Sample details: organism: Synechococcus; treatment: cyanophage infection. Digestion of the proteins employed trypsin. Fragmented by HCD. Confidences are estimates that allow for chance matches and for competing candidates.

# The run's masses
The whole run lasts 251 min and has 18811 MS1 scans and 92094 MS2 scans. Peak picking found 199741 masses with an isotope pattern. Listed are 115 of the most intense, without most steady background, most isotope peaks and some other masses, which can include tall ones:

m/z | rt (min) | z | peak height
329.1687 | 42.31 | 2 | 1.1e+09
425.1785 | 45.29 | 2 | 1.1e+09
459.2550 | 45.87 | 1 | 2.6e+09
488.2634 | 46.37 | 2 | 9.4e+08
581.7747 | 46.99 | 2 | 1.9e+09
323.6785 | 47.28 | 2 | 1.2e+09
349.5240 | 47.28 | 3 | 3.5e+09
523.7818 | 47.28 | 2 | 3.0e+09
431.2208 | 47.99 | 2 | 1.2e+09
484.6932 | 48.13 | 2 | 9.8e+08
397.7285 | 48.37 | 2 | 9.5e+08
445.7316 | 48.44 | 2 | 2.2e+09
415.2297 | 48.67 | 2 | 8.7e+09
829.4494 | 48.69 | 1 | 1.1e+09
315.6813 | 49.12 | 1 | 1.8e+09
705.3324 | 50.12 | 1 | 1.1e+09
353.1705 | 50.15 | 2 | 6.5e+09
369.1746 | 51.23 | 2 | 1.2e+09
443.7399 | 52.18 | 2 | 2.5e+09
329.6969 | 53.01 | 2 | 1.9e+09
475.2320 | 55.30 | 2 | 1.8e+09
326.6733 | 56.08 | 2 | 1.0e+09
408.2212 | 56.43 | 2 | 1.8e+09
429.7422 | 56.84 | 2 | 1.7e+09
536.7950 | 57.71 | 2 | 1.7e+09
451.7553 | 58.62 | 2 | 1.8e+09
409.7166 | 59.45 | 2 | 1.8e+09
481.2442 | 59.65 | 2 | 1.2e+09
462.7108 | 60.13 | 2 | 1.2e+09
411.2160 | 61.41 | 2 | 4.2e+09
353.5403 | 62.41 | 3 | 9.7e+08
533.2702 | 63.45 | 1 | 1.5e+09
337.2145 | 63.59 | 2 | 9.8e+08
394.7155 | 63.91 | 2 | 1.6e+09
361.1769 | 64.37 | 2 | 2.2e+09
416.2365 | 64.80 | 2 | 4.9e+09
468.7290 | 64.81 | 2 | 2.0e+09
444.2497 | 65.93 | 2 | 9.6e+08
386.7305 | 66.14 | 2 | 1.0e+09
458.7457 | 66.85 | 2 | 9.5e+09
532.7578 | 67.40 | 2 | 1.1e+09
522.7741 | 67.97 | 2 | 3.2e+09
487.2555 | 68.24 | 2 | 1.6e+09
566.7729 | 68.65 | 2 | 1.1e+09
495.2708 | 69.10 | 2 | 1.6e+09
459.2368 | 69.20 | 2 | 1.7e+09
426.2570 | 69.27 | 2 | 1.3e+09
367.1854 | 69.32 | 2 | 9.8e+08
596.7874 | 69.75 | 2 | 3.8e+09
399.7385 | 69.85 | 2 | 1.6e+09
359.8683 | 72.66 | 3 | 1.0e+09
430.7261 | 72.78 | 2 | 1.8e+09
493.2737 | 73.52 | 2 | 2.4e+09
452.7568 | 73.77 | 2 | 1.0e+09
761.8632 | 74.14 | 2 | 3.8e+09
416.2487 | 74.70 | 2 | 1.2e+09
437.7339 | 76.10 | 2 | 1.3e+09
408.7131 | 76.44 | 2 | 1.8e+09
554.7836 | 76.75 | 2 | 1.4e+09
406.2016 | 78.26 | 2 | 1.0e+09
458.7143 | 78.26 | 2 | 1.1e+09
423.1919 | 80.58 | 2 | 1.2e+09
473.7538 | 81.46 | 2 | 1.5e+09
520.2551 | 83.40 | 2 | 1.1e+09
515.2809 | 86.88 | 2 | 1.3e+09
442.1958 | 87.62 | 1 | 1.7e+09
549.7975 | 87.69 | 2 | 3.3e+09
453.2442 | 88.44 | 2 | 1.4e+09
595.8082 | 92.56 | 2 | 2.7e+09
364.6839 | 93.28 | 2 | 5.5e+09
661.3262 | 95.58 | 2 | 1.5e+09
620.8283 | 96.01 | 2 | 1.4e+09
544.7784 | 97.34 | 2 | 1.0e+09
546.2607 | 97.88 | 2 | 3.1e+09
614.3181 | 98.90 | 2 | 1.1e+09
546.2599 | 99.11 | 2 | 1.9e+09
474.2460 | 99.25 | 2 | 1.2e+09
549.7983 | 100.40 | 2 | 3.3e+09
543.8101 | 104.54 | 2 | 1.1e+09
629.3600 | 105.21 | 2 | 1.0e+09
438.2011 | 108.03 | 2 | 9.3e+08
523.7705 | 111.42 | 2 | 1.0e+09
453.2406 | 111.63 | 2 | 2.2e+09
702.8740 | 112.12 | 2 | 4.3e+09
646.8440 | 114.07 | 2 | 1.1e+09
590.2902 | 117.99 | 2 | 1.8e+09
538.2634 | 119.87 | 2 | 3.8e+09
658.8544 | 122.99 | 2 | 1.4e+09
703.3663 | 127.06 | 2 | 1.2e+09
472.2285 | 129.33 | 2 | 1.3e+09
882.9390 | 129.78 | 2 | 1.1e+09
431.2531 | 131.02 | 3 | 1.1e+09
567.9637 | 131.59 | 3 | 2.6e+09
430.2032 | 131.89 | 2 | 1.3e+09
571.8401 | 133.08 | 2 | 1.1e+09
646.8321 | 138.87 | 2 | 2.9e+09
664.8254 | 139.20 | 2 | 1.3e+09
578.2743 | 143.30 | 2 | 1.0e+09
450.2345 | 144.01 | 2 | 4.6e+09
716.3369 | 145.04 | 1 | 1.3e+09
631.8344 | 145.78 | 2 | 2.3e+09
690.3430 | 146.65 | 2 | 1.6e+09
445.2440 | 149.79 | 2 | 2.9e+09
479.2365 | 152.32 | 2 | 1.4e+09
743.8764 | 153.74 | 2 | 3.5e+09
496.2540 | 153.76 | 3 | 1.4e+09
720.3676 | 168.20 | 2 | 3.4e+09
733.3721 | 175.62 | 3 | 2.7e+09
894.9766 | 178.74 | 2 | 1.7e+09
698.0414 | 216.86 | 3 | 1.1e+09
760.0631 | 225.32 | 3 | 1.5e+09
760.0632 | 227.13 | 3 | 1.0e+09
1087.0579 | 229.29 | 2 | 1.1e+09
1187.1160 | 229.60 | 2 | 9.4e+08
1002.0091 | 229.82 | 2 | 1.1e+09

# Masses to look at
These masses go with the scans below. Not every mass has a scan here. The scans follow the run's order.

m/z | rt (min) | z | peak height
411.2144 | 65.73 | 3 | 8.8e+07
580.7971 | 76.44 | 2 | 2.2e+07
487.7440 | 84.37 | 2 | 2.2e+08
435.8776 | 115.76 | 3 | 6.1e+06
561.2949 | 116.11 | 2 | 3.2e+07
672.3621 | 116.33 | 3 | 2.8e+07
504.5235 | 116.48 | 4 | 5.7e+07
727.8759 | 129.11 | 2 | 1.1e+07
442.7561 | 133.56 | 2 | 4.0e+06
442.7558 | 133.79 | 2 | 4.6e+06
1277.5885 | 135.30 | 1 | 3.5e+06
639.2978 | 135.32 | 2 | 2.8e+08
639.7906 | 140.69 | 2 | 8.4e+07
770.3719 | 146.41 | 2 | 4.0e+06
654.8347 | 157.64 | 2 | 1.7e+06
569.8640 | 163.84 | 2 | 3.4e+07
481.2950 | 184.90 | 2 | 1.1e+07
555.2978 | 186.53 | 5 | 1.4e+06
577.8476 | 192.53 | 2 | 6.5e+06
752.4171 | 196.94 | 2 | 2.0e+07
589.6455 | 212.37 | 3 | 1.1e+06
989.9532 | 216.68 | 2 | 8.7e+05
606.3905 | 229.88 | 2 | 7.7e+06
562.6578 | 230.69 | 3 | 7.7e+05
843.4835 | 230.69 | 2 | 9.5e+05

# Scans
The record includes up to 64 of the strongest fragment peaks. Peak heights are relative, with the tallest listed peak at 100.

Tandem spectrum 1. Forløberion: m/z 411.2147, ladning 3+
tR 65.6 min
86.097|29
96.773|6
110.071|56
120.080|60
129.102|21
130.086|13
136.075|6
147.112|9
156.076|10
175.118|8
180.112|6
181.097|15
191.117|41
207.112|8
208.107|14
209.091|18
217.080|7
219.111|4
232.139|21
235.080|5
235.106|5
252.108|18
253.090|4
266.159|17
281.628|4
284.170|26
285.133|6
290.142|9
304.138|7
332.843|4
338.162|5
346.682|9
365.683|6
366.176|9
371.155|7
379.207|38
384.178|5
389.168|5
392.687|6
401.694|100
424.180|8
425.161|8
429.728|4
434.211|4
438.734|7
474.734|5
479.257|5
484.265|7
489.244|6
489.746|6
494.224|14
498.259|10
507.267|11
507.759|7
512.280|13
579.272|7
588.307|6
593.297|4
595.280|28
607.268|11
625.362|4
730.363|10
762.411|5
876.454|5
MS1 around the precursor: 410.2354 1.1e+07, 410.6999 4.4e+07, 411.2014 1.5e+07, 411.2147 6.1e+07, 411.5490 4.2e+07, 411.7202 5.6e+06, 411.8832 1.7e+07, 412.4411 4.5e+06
ID: AFHNHLLDHK
Probability: 99%
Peak identities:
86.10,L/I immonium
110.07,H immonium
120.08,F immonium
129.10,y1-H2O
130.09,y1-NH3
147.11,y1
191.12,a2
219.11,b2
266.16,y2-H2O
284.17,y2
304.14,b5^2+
338.16,b3-H2O
366.18,LDH internal
389.17,HNH internal
429.73,y7-H2O^2+
438.73,y7^2+
474.73,b8^2+
479.26,HLLD internal
498.26,y8-H2O^2+
507.27,y8^2+
512.28,y4
579.27,a5
607.27,b5
625.36,y5
762.41,y6
876.45,y7

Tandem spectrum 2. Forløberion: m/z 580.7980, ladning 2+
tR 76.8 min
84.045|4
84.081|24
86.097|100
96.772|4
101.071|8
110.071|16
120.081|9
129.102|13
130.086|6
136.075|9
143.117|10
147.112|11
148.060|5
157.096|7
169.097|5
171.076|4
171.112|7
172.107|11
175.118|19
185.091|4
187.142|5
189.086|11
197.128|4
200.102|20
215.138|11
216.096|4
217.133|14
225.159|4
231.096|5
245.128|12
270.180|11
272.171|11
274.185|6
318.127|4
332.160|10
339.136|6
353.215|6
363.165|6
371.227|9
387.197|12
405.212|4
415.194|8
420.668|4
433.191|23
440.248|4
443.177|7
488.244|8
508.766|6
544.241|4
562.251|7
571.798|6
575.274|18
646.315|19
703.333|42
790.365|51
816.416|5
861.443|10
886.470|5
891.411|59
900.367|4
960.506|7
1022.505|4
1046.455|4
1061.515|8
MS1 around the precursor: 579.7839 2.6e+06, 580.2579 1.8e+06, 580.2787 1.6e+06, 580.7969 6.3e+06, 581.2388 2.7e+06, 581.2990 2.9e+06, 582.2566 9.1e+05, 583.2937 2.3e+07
ID: VGITSGASTPDR
Probability: 99%
Peak identities:
86.10,L/I immonium
129.10,a2
143.12,GI-CO internal
157.10,b2
171.08,TS-H2O internal
171.11,GI internal
175.12,y1
187.14,IT-CO internal
189.09,TS internal
197.13,IT-H2O internal
215.14,IT internal
216.10,SGA internal
270.18,b3
353.22,b4-H2O
371.23,b4
387.20,y3
440.25,b5-H2O
488.24,y4
575.27,y5
646.32,y6
703.33,y7
790.37,y8
891.41,y9
1061.52,y11

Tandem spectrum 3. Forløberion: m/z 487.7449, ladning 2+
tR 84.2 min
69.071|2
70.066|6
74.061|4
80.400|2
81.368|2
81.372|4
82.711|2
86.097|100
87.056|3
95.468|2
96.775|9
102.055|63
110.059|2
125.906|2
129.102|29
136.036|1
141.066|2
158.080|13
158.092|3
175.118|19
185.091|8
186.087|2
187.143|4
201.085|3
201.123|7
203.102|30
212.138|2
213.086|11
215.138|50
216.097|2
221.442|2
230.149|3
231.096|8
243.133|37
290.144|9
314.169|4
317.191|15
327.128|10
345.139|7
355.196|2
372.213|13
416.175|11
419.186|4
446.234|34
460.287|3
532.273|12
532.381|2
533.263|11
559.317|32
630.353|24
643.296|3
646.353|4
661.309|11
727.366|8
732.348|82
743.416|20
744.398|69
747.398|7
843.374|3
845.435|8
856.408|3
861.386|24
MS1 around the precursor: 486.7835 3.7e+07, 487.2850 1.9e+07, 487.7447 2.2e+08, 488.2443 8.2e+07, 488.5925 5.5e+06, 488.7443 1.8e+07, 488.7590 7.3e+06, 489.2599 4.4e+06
ID: IEAELDER
Probability: 90%
Peak identities:
86.10,L/I immonium
102.06,E immonium
158.09,y1-NH3
175.12,y1
201.09,EA internal
215.14,a2
243.13,b2
314.17,b3
419.19,y3
532.27,y4
643.30,y5-H2O
661.31,y5
732.35,y6
843.37,y7-H2O
861.39,y7

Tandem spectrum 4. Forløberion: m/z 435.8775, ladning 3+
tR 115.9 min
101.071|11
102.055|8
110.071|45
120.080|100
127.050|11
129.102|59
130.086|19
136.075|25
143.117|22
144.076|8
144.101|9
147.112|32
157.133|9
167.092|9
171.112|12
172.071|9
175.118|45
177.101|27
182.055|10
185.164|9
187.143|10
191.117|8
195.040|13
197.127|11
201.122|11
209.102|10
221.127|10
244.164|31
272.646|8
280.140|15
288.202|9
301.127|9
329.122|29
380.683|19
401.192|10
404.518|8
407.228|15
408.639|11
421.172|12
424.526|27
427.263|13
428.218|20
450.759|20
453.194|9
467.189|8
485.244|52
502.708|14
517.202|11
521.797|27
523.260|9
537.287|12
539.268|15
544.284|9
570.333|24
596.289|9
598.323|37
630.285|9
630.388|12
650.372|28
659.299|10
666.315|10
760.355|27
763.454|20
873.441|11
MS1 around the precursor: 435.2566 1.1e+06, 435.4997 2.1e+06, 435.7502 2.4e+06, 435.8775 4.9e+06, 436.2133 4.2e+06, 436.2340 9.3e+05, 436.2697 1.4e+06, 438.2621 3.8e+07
ID: NGGGFLTDHYPK
Probability: 99%
Peak identities:
110.07,H immonium
120.08,F immonium
129.10,y1-H2O
130.09,y1-NH3
136.08,Y immonium
144.08,a2
147.11,y1
172.07,b2
244.16,y2
272.65,y4^2+
380.68,y6^2+
407.23,y3
428.22,y7-H2O^2+
517.20,TDHY internal
539.27,y9^2+
544.28,y4
596.29,y11^2+
630.29,b7-NH3
760.36,y6
873.44,y7

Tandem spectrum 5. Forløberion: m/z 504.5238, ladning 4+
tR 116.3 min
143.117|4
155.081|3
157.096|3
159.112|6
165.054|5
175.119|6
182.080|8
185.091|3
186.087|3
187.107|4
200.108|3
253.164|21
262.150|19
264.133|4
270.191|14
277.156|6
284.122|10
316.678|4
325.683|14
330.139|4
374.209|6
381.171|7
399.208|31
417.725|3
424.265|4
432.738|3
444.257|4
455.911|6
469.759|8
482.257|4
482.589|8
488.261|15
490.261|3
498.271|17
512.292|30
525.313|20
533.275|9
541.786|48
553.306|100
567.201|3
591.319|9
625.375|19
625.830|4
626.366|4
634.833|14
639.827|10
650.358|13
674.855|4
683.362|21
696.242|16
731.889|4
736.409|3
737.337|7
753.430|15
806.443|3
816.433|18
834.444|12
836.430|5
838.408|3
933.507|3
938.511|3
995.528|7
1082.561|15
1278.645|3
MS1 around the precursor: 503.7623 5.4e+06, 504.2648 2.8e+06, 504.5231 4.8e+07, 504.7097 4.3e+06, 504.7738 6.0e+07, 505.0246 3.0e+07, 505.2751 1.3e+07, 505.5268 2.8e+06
ID: LRPGEPPSVSGGQQLLHSR
Probability: 99%
Peak identities:
155.08,PG internal
157.10,PS-CO internal
159.11,SV-CO internal
175.12,y1
185.09,PS internal
186.09,GQ internal
187.11,SV internal
200.11,y3^2+
253.16,b2-NH3
262.15,y2
270.19,b2
277.16,b5^2+
284.12,PGE internal
316.68,b6-H2O^2+
325.68,b6^2+
330.14,SGGQ internal
374.21,b7^2+
399.21,y3
417.73,b8^2+
424.27,b4
432.74,y7-NH3^2+
455.91,y13^3+
469.76,y8^2+
488.26,y14^3+
498.27,y9^2+
512.29,y4
525.31,a5
533.28,y10-NH3^2+
541.79,y10^2+
553.31,b5
591.32,y11^2+
625.38,y5
625.83,y12-H2O^2+
634.83,y12^2+
650.36,b6
674.86,y13-NH3^2+
683.36,y13^2+
731.89,y14^2+
736.41,y6-NH3
753.43,y6
806.44,a8
816.43,b8-H2O
834.44,b8
933.51,b9
938.51,y8
995.53,y9
1082.56,y10

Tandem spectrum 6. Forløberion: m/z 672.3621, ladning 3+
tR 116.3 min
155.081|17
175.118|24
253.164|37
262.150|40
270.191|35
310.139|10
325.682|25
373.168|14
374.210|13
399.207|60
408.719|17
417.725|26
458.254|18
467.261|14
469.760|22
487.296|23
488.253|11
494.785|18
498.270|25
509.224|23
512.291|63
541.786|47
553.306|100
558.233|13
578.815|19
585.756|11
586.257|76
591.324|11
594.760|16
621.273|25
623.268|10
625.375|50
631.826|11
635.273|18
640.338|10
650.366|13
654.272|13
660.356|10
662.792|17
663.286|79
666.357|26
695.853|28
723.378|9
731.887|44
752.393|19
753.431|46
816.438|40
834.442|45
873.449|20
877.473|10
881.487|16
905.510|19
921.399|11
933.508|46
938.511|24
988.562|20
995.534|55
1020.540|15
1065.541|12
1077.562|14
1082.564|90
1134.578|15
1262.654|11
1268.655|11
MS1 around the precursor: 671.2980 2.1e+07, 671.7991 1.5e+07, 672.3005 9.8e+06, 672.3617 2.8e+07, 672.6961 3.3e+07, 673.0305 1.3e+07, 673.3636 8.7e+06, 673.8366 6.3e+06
The same neutral mass as scan 5, at another charge and at about the same time. Recurring here: scan 5's y8, y8^2+, y9, y9^2+, y10, y10^2+, y11^2+ and y14^2+.
ID: LRPGEPPSVSGGQQLLHSR
Probability: 99%
Peak identities:
155.08,PG internal
175.12,y1
253.16,b2-NH3
262.15,y2
270.19,b2
325.68,b6^2+
374.21,b7^2+
399.21,y3
408.72,b8-H2O^2+
417.73,b8^2+
458.25,b9-H2O^2+
467.26,b9^2+
469.76,y8^2+
498.27,y9^2+
512.29,y4
541.79,y10^2+
553.31,b5
591.32,y11^2+
625.38,y5
631.83,b13^2+
666.36,prec-H2O^3+
695.85,b14^2+
723.38,y14-NH3^2+
731.89,y14^2+
752.39,b15^2+
753.43,y6
816.44,b8-H2O
834.44,b8
873.45,y17^2+
877.47,b17^2+
881.49,y7
905.51,a9
933.51,b9
938.51,y8
995.53,y9
1020.54,b10
1065.54,y10-NH3
1077.56,b11
1082.56,y10
1134.58,b12
1268.66,y12

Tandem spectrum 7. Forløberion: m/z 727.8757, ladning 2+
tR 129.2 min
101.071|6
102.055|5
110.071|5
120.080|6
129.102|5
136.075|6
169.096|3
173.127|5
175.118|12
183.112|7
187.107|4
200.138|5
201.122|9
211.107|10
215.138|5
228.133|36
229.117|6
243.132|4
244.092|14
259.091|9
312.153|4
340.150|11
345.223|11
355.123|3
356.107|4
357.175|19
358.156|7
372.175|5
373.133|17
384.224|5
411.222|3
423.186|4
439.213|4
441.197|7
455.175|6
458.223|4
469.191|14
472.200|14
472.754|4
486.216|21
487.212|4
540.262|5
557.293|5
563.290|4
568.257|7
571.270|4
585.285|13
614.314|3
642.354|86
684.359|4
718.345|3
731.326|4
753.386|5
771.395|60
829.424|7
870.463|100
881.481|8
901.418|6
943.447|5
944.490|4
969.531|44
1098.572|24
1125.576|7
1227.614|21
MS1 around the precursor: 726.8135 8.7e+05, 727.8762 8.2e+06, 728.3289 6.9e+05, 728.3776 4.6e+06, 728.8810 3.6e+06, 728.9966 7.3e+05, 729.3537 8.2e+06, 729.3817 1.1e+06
ID: not identified

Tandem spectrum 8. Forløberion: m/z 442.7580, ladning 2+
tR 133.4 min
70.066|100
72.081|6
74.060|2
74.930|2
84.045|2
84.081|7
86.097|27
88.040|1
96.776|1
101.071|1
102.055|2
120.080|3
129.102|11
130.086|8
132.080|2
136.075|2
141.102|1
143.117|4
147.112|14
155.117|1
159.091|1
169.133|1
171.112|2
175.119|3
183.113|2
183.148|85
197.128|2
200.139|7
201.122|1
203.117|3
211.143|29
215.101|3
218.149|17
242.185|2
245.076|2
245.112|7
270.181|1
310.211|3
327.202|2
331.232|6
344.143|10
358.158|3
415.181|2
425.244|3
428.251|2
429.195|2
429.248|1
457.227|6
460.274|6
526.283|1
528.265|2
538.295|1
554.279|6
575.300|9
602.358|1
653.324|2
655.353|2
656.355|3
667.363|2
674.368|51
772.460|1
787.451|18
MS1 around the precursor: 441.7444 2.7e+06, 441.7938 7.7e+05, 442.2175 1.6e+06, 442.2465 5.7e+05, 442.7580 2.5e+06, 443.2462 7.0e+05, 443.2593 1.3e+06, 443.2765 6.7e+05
ID: PIVDEIAK
Probability: 99%
Peak identities:
70.07,P immonium
72.08,V immonium
84.05,E-H2O immonium
84.08,K-NH3 immonium
86.10,L/I immonium
88.04,D immonium
102.06,E immonium
129.10,y1-H2O
130.09,y1-NH3
147.11,y1
183.15,a2
200.14,y2-H2O
201.12,y2-NH3
211.14,b2
215.10,VD internal
218.15,y2
245.08,DE internal
310.21,b3
331.23,y3
344.14,VDE internal
358.16,DEI internal
429.20,DEIA internal
457.23,IVDE internal
460.27,y4
526.28,a5
554.28,b5
575.30,y5
656.36,y6-H2O
667.36,b6
674.37,y6
787.45,y7

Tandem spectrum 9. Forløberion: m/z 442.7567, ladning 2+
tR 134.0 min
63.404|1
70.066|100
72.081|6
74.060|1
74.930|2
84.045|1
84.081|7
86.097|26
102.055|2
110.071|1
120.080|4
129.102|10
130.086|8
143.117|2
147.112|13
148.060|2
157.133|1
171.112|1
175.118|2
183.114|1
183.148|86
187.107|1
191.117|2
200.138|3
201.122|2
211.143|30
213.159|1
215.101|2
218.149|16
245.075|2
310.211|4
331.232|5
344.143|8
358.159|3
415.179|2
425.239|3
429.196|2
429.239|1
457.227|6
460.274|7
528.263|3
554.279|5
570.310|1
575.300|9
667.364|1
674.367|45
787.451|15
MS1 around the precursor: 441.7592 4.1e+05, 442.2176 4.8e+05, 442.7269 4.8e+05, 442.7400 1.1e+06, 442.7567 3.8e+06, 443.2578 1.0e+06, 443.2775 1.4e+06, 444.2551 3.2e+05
The same precursor as scan 8. The peaks in common include that scan's b6, y1, y2, y3, y4, y5, y6 and y7.
ID: PIVDEIAK
Probability: 99%
Peak identities:
70.07,P immonium
72.08,V immonium
84.05,E-H2O immonium
84.08,K-NH3 immonium
86.10,L/I immonium
102.06,E immonium
129.10,y1-H2O
130.09,y1-NH3
147.11,y1
183.15,a2
187.11,VD-CO internal
200.14,y2-H2O
201.12,y2-NH3
211.14,b2
213.16,IV internal
215.10,VD internal
218.15,y2
245.08,DE internal
310.21,b3
331.23,y3
344.14,VDE internal
358.16,DEI internal
425.24,b4
429.20,DEIA internal
457.23,IVDE internal
460.27,y4
554.28,b5
575.30,y5
667.36,b6
674.37,y6
787.45,y7

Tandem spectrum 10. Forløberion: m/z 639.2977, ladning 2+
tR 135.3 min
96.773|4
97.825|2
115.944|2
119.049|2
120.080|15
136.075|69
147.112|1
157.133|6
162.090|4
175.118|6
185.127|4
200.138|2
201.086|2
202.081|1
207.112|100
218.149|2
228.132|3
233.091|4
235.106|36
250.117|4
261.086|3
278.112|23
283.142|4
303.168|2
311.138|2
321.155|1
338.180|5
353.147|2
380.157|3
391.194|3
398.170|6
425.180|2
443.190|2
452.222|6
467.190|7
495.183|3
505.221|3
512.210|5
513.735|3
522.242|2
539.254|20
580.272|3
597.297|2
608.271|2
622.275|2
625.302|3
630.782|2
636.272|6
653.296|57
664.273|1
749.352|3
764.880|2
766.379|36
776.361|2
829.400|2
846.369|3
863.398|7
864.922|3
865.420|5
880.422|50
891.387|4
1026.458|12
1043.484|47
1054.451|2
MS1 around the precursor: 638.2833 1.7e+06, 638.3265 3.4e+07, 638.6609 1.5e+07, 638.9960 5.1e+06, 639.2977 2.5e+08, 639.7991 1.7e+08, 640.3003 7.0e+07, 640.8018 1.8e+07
ID: SFYNLNSNYR
Probability: 99%
Peak identities:
120.08,F immonium
136.08,Y immonium
175.12,y1
200.14,NL-CO internal
202.08,NS internal
207.11,a2
228.13,NL internal
235.11,b2
250.12,YN-CO internal
278.11,YN internal
283.14,FY-CO internal
311.14,FY internal
321.16,y2-NH3
338.18,y2
380.16,b3-H2O
391.19,YNL internal
398.17,b3
425.18,FYN internal
452.22,y3
495.18,b4-NH3
512.21,b4
513.74,y8-NH3^2+
522.24,y8^2+
539.25,y4
608.27,b5-NH3
630.78,prec-NH3^2+
636.27,y5-NH3
653.30,y5
749.35,y6-NH3
766.38,y6
863.40,y7-NH3
880.42,y7
1026.46,y8-NH3
1043.48,y8

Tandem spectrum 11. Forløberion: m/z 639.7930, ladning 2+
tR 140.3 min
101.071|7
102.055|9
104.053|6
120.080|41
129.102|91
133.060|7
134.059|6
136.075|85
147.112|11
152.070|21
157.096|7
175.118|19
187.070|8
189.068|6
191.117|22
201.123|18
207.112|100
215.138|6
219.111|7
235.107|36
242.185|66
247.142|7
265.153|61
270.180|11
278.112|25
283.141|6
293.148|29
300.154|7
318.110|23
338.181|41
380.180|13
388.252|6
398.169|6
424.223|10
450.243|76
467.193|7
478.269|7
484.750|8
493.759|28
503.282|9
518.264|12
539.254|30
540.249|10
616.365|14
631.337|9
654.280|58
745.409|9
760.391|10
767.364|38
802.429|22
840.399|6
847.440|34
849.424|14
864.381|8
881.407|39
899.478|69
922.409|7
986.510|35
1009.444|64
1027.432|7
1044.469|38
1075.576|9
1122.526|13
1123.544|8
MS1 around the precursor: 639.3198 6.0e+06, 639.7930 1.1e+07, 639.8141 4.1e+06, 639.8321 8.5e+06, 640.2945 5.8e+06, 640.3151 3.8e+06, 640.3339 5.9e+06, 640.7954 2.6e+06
Compared with scan 10, this peptide measures about 0.99 Da heavier. Shared peaks include that scan's b2, b3, y1, y2 and y4. Shifted by that mass: that scan's y5 to 654.28, y6 to 767.36, y7 to 881.41, y8 to 1044.47.
ID: SFYNLN(deam)SNYR
Probability: 85%
Alternative assignments: SFYNLNSN(deam)YR, 10%
Localization is not certain.
Peak identities (first sequence):
120.08,F immonium
136.08,Y immonium
175.12,y1
207.11,a2
235.11,b2
338.18,y2
398.17,b3
539.25,y4
654.28,y5
767.36,y6
864.38,y7-NH3
881.41,y7
1044.47,y8

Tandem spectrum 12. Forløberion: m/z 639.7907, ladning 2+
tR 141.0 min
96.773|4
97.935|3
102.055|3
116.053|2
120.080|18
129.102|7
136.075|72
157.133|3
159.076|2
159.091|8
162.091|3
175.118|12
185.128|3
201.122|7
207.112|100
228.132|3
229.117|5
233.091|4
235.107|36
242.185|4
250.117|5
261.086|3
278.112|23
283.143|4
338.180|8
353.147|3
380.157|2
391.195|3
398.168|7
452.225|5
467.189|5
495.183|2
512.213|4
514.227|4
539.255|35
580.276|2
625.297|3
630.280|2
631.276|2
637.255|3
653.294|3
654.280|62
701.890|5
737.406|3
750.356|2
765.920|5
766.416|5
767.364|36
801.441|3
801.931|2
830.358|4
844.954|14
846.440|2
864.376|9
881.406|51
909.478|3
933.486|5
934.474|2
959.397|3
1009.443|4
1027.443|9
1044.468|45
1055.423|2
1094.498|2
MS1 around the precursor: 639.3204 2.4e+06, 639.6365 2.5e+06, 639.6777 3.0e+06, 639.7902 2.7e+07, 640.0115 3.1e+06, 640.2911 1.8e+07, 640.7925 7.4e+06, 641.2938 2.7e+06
Same precursor as scan 11. The peaks in common include that scan's b3, y1, y2, y4, y5, y6, y7 and y8.
ID: SFYNLN(deam)SNYR
Probability: 99%
Peak identities:
120.08,F immonium
136.08,Y immonium
175.12,y1
201.12,LN(deam)-CO internal
207.11,a2
228.13,NL internal
229.12,LN(deam) internal
235.11,b2
250.12,YN-CO internal
278.11,YN internal
338.18,y2
380.16,b3-H2O
391.20,YNL internal
398.17,b3
452.23,y3
495.18,b4-NH3
512.21,b4
514.23,y8-NH3^2+
539.26,y4
625.30,b5
631.28,prec-NH3^2+
637.26,y5-NH3
654.28,y5
767.36,y6
864.38,y7-NH3
881.41,y7
1027.44,y8-NH3
1044.47,y8

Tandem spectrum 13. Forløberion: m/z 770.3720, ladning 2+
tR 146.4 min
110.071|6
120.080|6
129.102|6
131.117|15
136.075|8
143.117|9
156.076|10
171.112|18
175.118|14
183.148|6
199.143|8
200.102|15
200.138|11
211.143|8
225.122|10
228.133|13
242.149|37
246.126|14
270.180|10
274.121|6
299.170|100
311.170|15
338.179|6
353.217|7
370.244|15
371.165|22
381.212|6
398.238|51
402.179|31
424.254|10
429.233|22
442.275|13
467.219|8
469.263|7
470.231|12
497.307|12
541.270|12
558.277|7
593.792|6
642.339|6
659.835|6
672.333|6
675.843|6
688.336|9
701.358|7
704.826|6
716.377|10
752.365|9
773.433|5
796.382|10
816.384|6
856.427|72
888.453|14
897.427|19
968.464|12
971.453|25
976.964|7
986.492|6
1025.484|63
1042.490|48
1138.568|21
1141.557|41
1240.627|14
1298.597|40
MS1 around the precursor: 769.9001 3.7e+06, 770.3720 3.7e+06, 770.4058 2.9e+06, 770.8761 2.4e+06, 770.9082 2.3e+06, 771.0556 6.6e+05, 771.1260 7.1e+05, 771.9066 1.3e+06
ID: LQC(cam)IGATTLDEYR
Probability: 99%
Peak identities:
136.08,Y immonium
175.12,y1
225.12,b2-NH3
242.15,b2
338.18,y2
402.18,b3
467.22,y3
704.83,y12-H2O^2+
796.38,y6
897.43,y7
968.46,y8
1025.48,y9
1138.57,y10
1298.60,y11

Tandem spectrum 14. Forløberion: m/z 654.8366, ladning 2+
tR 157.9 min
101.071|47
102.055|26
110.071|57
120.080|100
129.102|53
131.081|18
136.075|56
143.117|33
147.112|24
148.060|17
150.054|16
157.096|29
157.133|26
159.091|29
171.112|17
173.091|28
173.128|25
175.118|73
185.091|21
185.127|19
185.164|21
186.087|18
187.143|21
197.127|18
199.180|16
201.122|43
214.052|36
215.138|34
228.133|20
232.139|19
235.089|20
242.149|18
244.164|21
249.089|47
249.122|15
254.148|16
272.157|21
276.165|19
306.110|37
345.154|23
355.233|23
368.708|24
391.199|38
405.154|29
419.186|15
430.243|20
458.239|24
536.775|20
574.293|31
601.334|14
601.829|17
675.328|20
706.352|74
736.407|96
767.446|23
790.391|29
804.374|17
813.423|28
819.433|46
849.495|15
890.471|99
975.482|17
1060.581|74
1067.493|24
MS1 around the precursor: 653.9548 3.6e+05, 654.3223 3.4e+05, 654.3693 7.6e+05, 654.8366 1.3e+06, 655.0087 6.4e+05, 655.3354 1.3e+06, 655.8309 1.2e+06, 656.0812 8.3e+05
ID: TM(ox)GIALGMIETR
Probability: 99%
Peak identities:
102.06,E immonium
175.12,y1
185.09,b2-CH4SO
242.15,GIA internal
249.09,b2
276.17,y2
306.11,b3
355.23,GIAL internal
706.35,y6
819.43,y7
890.47,y8
1060.58,y10

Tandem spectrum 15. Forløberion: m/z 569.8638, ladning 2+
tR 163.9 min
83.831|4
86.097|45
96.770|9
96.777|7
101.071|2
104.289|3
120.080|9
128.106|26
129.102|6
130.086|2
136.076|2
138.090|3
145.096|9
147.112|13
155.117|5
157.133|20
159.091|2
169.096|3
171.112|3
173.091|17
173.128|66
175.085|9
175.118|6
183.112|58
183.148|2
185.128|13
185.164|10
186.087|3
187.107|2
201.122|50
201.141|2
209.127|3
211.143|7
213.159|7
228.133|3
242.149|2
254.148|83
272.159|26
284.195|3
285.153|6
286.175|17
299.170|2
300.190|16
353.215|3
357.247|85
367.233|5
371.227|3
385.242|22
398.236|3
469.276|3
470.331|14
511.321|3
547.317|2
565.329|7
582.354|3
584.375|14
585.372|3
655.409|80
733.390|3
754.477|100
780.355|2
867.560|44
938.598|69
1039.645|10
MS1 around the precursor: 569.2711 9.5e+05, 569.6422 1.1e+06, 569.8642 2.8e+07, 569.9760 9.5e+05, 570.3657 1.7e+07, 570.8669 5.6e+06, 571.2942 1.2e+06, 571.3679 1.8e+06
ID: VTALVANLPIK
Probability: 99%
Peak identities:
86.10,L/I immonium
129.10,y1-H2O
130.09,y1-NH3
145.10,TA-CO internal
147.11,y1
157.13,AL-CO internal
171.11,VA internal
173.09,TA internal
173.13,a2
183.11,b2-H2O
183.15,LP-CO internal
185.13,AL internal
185.16,LV-CO internal
186.09,AN internal
201.12,b2
211.14,LP internal
213.16,LV internal
228.13,NL internal
254.15,b3-H2O
272.16,b3
284.20,ALV internal
285.15,VAN internal
286.18,TAL internal
299.17,ANL internal
357.25,y3
367.23,b4-H2O
385.24,b4
398.24,LVAN internal
470.33,y4
511.32,y10-H2O^2+
584.38,y5
655.41,y6
754.48,y7
867.56,y8
938.60,y9
1039.65,y10

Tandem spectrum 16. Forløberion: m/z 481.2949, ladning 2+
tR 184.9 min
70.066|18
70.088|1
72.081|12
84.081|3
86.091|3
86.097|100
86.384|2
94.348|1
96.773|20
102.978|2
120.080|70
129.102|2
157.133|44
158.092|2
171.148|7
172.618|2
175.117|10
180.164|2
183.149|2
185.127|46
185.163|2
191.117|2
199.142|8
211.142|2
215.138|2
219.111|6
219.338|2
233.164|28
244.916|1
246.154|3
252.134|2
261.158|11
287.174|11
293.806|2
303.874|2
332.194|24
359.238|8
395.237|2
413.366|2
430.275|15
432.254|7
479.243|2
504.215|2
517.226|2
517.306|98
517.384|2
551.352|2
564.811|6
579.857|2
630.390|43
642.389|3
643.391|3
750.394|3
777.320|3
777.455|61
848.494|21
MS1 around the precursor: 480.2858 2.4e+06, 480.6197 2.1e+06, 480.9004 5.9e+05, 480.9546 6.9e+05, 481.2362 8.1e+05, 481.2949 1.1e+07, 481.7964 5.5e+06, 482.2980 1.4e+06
ID: LAFLSALAR
Probability: 99%
Peak identities:
86.10,L/I immonium
120.08,F immonium
157.13,a2
158.09,y1-NH3
175.12,y1
185.13,b2
191.12,AF-CO internal
219.11,AF internal
233.16,FL-CO internal
246.15,y2
261.16,FL internal
332.19,b3
359.24,y3
430.28,y4
517.31,y5
630.39,y6
777.46,y7
848.49,y8

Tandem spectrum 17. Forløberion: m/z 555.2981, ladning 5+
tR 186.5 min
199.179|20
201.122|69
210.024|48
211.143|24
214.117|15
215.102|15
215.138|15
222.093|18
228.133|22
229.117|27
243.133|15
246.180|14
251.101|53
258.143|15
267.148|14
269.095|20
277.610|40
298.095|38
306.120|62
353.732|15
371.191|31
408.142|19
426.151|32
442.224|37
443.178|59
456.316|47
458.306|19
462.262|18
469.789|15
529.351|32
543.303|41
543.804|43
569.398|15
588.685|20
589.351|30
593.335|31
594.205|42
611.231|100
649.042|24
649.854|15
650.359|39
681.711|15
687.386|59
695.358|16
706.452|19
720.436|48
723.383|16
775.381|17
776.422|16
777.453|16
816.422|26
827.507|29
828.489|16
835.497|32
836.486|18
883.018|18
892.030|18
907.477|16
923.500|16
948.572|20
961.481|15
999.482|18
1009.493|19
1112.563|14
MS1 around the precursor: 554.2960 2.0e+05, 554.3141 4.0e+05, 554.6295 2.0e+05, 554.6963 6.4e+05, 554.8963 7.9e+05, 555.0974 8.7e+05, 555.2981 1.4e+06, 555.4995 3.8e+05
ID: HC(cam)QQGVDYQTIHAGLLIEHLPLVK selected as M+3
Probability: 98%
Peak identities:
246.18,y2
269.10,b4-NH3^2+
277.61,b4^2+
298.10,b2
306.12,b5^2+
353.73,y6^2+
408.14,b3-H2O
426.15,b3
456.32,y4
569.40,y5
594.21,b5-NH3
611.23,b5
649.04,y17^3+
687.39,y18^3+
706.45,y6
720.44,y13^2+
827.51,y15^2+
835.50,y7
883.02,y16-NH3^2+
948.57,y8

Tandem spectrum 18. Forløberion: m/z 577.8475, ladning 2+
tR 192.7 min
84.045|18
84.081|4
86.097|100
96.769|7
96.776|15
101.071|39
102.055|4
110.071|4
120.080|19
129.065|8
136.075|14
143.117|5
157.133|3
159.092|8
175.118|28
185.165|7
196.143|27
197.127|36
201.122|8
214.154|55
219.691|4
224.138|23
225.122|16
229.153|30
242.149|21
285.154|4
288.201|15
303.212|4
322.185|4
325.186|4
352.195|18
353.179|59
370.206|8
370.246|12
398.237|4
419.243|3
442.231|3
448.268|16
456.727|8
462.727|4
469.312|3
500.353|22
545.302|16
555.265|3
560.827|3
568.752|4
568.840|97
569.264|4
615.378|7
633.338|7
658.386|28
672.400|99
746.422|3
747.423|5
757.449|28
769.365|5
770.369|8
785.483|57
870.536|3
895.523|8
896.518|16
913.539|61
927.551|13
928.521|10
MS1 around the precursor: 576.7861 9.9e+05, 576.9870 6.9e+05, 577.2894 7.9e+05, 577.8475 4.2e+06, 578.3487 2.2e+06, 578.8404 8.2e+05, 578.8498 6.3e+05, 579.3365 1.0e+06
ID: QIQIGDLVLR
Probability: 99%
Peak identities:
84.05,Q-NH3 immonium
86.10,L/I immonium
101.07,a1
175.12,y1
214.15,a2
224.14,b2-H2O
225.12,b2-NH3
242.15,b2
288.20,y2
352.20,b3-H2O
353.18,b3-NH3
370.21,b3
370.25,y3-NH3
448.27,y8-H2O^2+
500.35,y4
568.84,prec-H2O^2+
615.38,y5
672.40,y6
785.48,y7
895.52,y8-H2O
896.52,y8-NH3
913.54,y8

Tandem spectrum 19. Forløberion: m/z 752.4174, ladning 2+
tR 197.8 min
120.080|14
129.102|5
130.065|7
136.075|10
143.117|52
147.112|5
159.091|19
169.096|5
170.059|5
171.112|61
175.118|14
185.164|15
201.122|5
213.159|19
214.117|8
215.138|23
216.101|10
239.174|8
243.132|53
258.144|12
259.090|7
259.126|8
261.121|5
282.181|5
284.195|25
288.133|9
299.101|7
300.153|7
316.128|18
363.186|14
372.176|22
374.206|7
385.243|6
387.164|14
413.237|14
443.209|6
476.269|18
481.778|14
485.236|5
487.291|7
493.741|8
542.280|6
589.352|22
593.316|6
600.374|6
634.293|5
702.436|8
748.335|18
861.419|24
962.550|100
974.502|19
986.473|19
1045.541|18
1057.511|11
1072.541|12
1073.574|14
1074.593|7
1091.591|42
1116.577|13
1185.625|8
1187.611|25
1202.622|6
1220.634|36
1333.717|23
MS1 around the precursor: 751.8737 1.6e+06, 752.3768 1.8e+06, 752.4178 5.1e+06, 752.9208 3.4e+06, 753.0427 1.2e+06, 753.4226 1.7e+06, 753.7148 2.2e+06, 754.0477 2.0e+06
ID: AVLEEPYILLTDK
Probability: 99%
Peak identities:
129.10,y1-H2O
136.08,Y immonium
143.12,a2
147.11,y1
171.11,b2
185.16,VL-CO internal
213.16,VL internal
215.14,LT internal
243.13,LE internal
259.09,EE internal
261.12,PY internal
284.20,b3
363.19,y3
372.18,LEE internal
374.21,PYI internal
385.24,a4
413.24,b4
476.27,y4
481.78,y8^2+
487.29,PYIL internal
542.28,b5
589.35,y5
600.37,PYILL internal
702.44,y6
962.55,y8
1073.57,y9-H2O
1091.59,y9
1202.62,y10-H2O
1220.63,y10
1333.72,y11

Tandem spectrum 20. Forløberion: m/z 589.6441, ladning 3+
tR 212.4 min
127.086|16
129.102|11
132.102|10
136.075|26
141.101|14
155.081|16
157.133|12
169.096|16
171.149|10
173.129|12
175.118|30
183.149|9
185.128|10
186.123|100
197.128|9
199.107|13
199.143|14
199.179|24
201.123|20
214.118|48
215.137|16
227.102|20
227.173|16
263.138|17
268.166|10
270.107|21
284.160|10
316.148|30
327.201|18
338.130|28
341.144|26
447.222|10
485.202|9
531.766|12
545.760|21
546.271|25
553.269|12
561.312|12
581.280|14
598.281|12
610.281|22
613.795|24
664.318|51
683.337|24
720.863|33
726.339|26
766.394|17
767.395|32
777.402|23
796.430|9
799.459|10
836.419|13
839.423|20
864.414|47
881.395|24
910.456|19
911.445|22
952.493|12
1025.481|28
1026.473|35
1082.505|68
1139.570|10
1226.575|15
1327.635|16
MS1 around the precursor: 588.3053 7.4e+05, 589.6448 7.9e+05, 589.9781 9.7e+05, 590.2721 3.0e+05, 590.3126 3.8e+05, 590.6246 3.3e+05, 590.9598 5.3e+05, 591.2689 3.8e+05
ID: NVILTSLDDLHNWAR
Probability: 99%
Peak identities:
175.12,y1
186.12,a2
214.12,b2
316.15,SLD internal
327.20,b3
447.22,y7-H2O^2+
546.27,y4
613.80,y10^2+
664.32,y11^2+
683.34,y5
720.86,y12^2+
777.40,y13^2+
911.45,y7
1026.47,y8
1226.58,y10
1327.64,y11

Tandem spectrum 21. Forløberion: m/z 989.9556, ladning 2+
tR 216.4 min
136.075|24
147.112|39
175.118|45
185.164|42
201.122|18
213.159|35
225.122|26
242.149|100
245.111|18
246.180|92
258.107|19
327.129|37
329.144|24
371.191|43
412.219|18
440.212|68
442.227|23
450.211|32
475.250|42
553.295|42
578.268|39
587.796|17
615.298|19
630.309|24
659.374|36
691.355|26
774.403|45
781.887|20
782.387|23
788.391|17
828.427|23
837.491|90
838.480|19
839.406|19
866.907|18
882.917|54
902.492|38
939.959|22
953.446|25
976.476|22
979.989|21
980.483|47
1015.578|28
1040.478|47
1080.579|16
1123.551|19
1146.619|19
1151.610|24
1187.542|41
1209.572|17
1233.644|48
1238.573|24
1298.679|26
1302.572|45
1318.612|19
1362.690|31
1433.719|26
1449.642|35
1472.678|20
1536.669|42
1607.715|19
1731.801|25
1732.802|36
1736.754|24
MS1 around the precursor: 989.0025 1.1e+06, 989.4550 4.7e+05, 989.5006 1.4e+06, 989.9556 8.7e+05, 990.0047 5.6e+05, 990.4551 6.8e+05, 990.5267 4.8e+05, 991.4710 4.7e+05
ID: LQEATFDFSDFVQQM(ox)R selected as M+1
Probability: 85%
Peak identities:
175.12,y1
225.12,b2-NH3
242.15,b2
371.19,b3
442.23,b4
450.21,y3
578.27,y4
1472.68,y12-CH4SO
1536.67,y12
1607.72,y13
1736.75,y14

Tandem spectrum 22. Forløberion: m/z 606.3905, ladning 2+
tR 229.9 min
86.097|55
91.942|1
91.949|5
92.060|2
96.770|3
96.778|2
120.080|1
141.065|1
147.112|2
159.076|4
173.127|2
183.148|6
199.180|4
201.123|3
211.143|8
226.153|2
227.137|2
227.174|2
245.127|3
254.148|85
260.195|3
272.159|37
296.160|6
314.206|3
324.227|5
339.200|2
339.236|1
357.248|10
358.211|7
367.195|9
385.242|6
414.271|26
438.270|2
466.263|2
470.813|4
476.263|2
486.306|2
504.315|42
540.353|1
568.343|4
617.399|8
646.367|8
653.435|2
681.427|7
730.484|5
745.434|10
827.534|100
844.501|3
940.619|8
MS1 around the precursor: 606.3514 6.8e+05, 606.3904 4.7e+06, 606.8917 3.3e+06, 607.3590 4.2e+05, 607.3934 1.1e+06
ID: ASLLPLLPFLK
Probability: 98%
Peak identities:
86.10,L/I immonium
120.08,F immonium
141.07,b2-H2O
147.11,y1
159.08,b2
173.13,SL-CO internal
183.15,LP-CO internal
199.18,LL-CO internal
201.12,SL internal
211.14,LP internal
227.17,LL internal
245.13,PF internal
254.15,b3-H2O
260.20,y2
272.16,b3
314.21,SLL internal
324.23,LLP internal
357.25,a4
358.21,LPF internal
385.24,b4
414.27,y7^2+
470.81,y8^2+
486.31,y4-H2O
504.32,y4
568.34,PLLPF internal
617.40,y5
681.43,PLLPFL internal
730.48,y6
827.53,y7
940.62,y8

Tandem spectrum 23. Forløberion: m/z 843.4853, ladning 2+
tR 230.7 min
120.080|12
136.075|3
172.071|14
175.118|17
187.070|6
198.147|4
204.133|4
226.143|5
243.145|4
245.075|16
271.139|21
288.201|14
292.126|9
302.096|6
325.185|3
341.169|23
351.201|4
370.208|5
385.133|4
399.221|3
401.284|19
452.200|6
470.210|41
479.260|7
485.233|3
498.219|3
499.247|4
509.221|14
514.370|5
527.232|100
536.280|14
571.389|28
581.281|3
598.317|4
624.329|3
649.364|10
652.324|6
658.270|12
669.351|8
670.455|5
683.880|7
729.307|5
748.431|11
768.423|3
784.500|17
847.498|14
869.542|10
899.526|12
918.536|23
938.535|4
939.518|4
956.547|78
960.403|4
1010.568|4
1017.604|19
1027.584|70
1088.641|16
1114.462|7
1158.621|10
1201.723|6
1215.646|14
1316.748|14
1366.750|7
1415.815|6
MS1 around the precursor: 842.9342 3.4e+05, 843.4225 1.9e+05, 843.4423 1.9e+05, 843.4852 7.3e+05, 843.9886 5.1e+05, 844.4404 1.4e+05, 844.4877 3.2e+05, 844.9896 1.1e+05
ID: GNVVDLAVAVVIGGAFGK
Probability: 99%
Peak identities:
120.08,F immonium
172.07,b2
204.13,y2
243.15,a3
271.14,b3
351.20,y3
370.21,b4
399.22,VDLA internal
479.26,y5
485.23,b5
536.28,y6
598.32,b6
649.36,y7
652.32,b7-NH3
669.35,b7
748.43,y8
768.42,b8
847.50,y9
918.54,y10
1017.60,y11
1088.64,y12
1201.72,y13
1316.75,y14
1415.82,y15

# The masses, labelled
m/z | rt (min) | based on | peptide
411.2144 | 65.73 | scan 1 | AFHNHLLDHK
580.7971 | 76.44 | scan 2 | VGITSGASTPDR
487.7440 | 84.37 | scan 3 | IEAELDER
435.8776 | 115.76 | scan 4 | NGGGFLTDHYPK
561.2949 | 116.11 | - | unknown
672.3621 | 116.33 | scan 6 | LRPGEPPSVSGGQQLLHSR
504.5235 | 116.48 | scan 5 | LRPGEPPSVSGGQQLLHSR
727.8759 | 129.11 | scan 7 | unknown
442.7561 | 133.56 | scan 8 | PIVDEIAK
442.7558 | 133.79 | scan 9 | PIVDEIAK
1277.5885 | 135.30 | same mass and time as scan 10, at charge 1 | SFYNLNSNYR
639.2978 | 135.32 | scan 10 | SFYNLNSNYR
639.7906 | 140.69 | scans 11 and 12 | SFYNLN(deam)SNYR
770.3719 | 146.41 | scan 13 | LQC(cam)IGATTLDEYR
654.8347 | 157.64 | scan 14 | TM(ox)GIALGMIETR
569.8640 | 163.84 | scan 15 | VTALVANLPIK
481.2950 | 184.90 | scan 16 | LAFLSALAR
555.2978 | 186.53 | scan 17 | HC(cam)QQGVDYQTIHAGLLIEHLPLVK selected as M+3
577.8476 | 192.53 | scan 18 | QIQIGDLVLR
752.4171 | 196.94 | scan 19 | AVLEEPYILLTDK
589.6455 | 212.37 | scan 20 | NVILTSLDDLHNWAR
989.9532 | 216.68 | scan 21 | LQEATFDFSDFVQQM(ox)R selected as M+1
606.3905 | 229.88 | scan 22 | ASLLPLLPFLK
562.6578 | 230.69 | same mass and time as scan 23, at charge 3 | GNVVDLAVAVVIGGAFGK
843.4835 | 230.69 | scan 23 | GNVVDLAVAVVIGGAFGK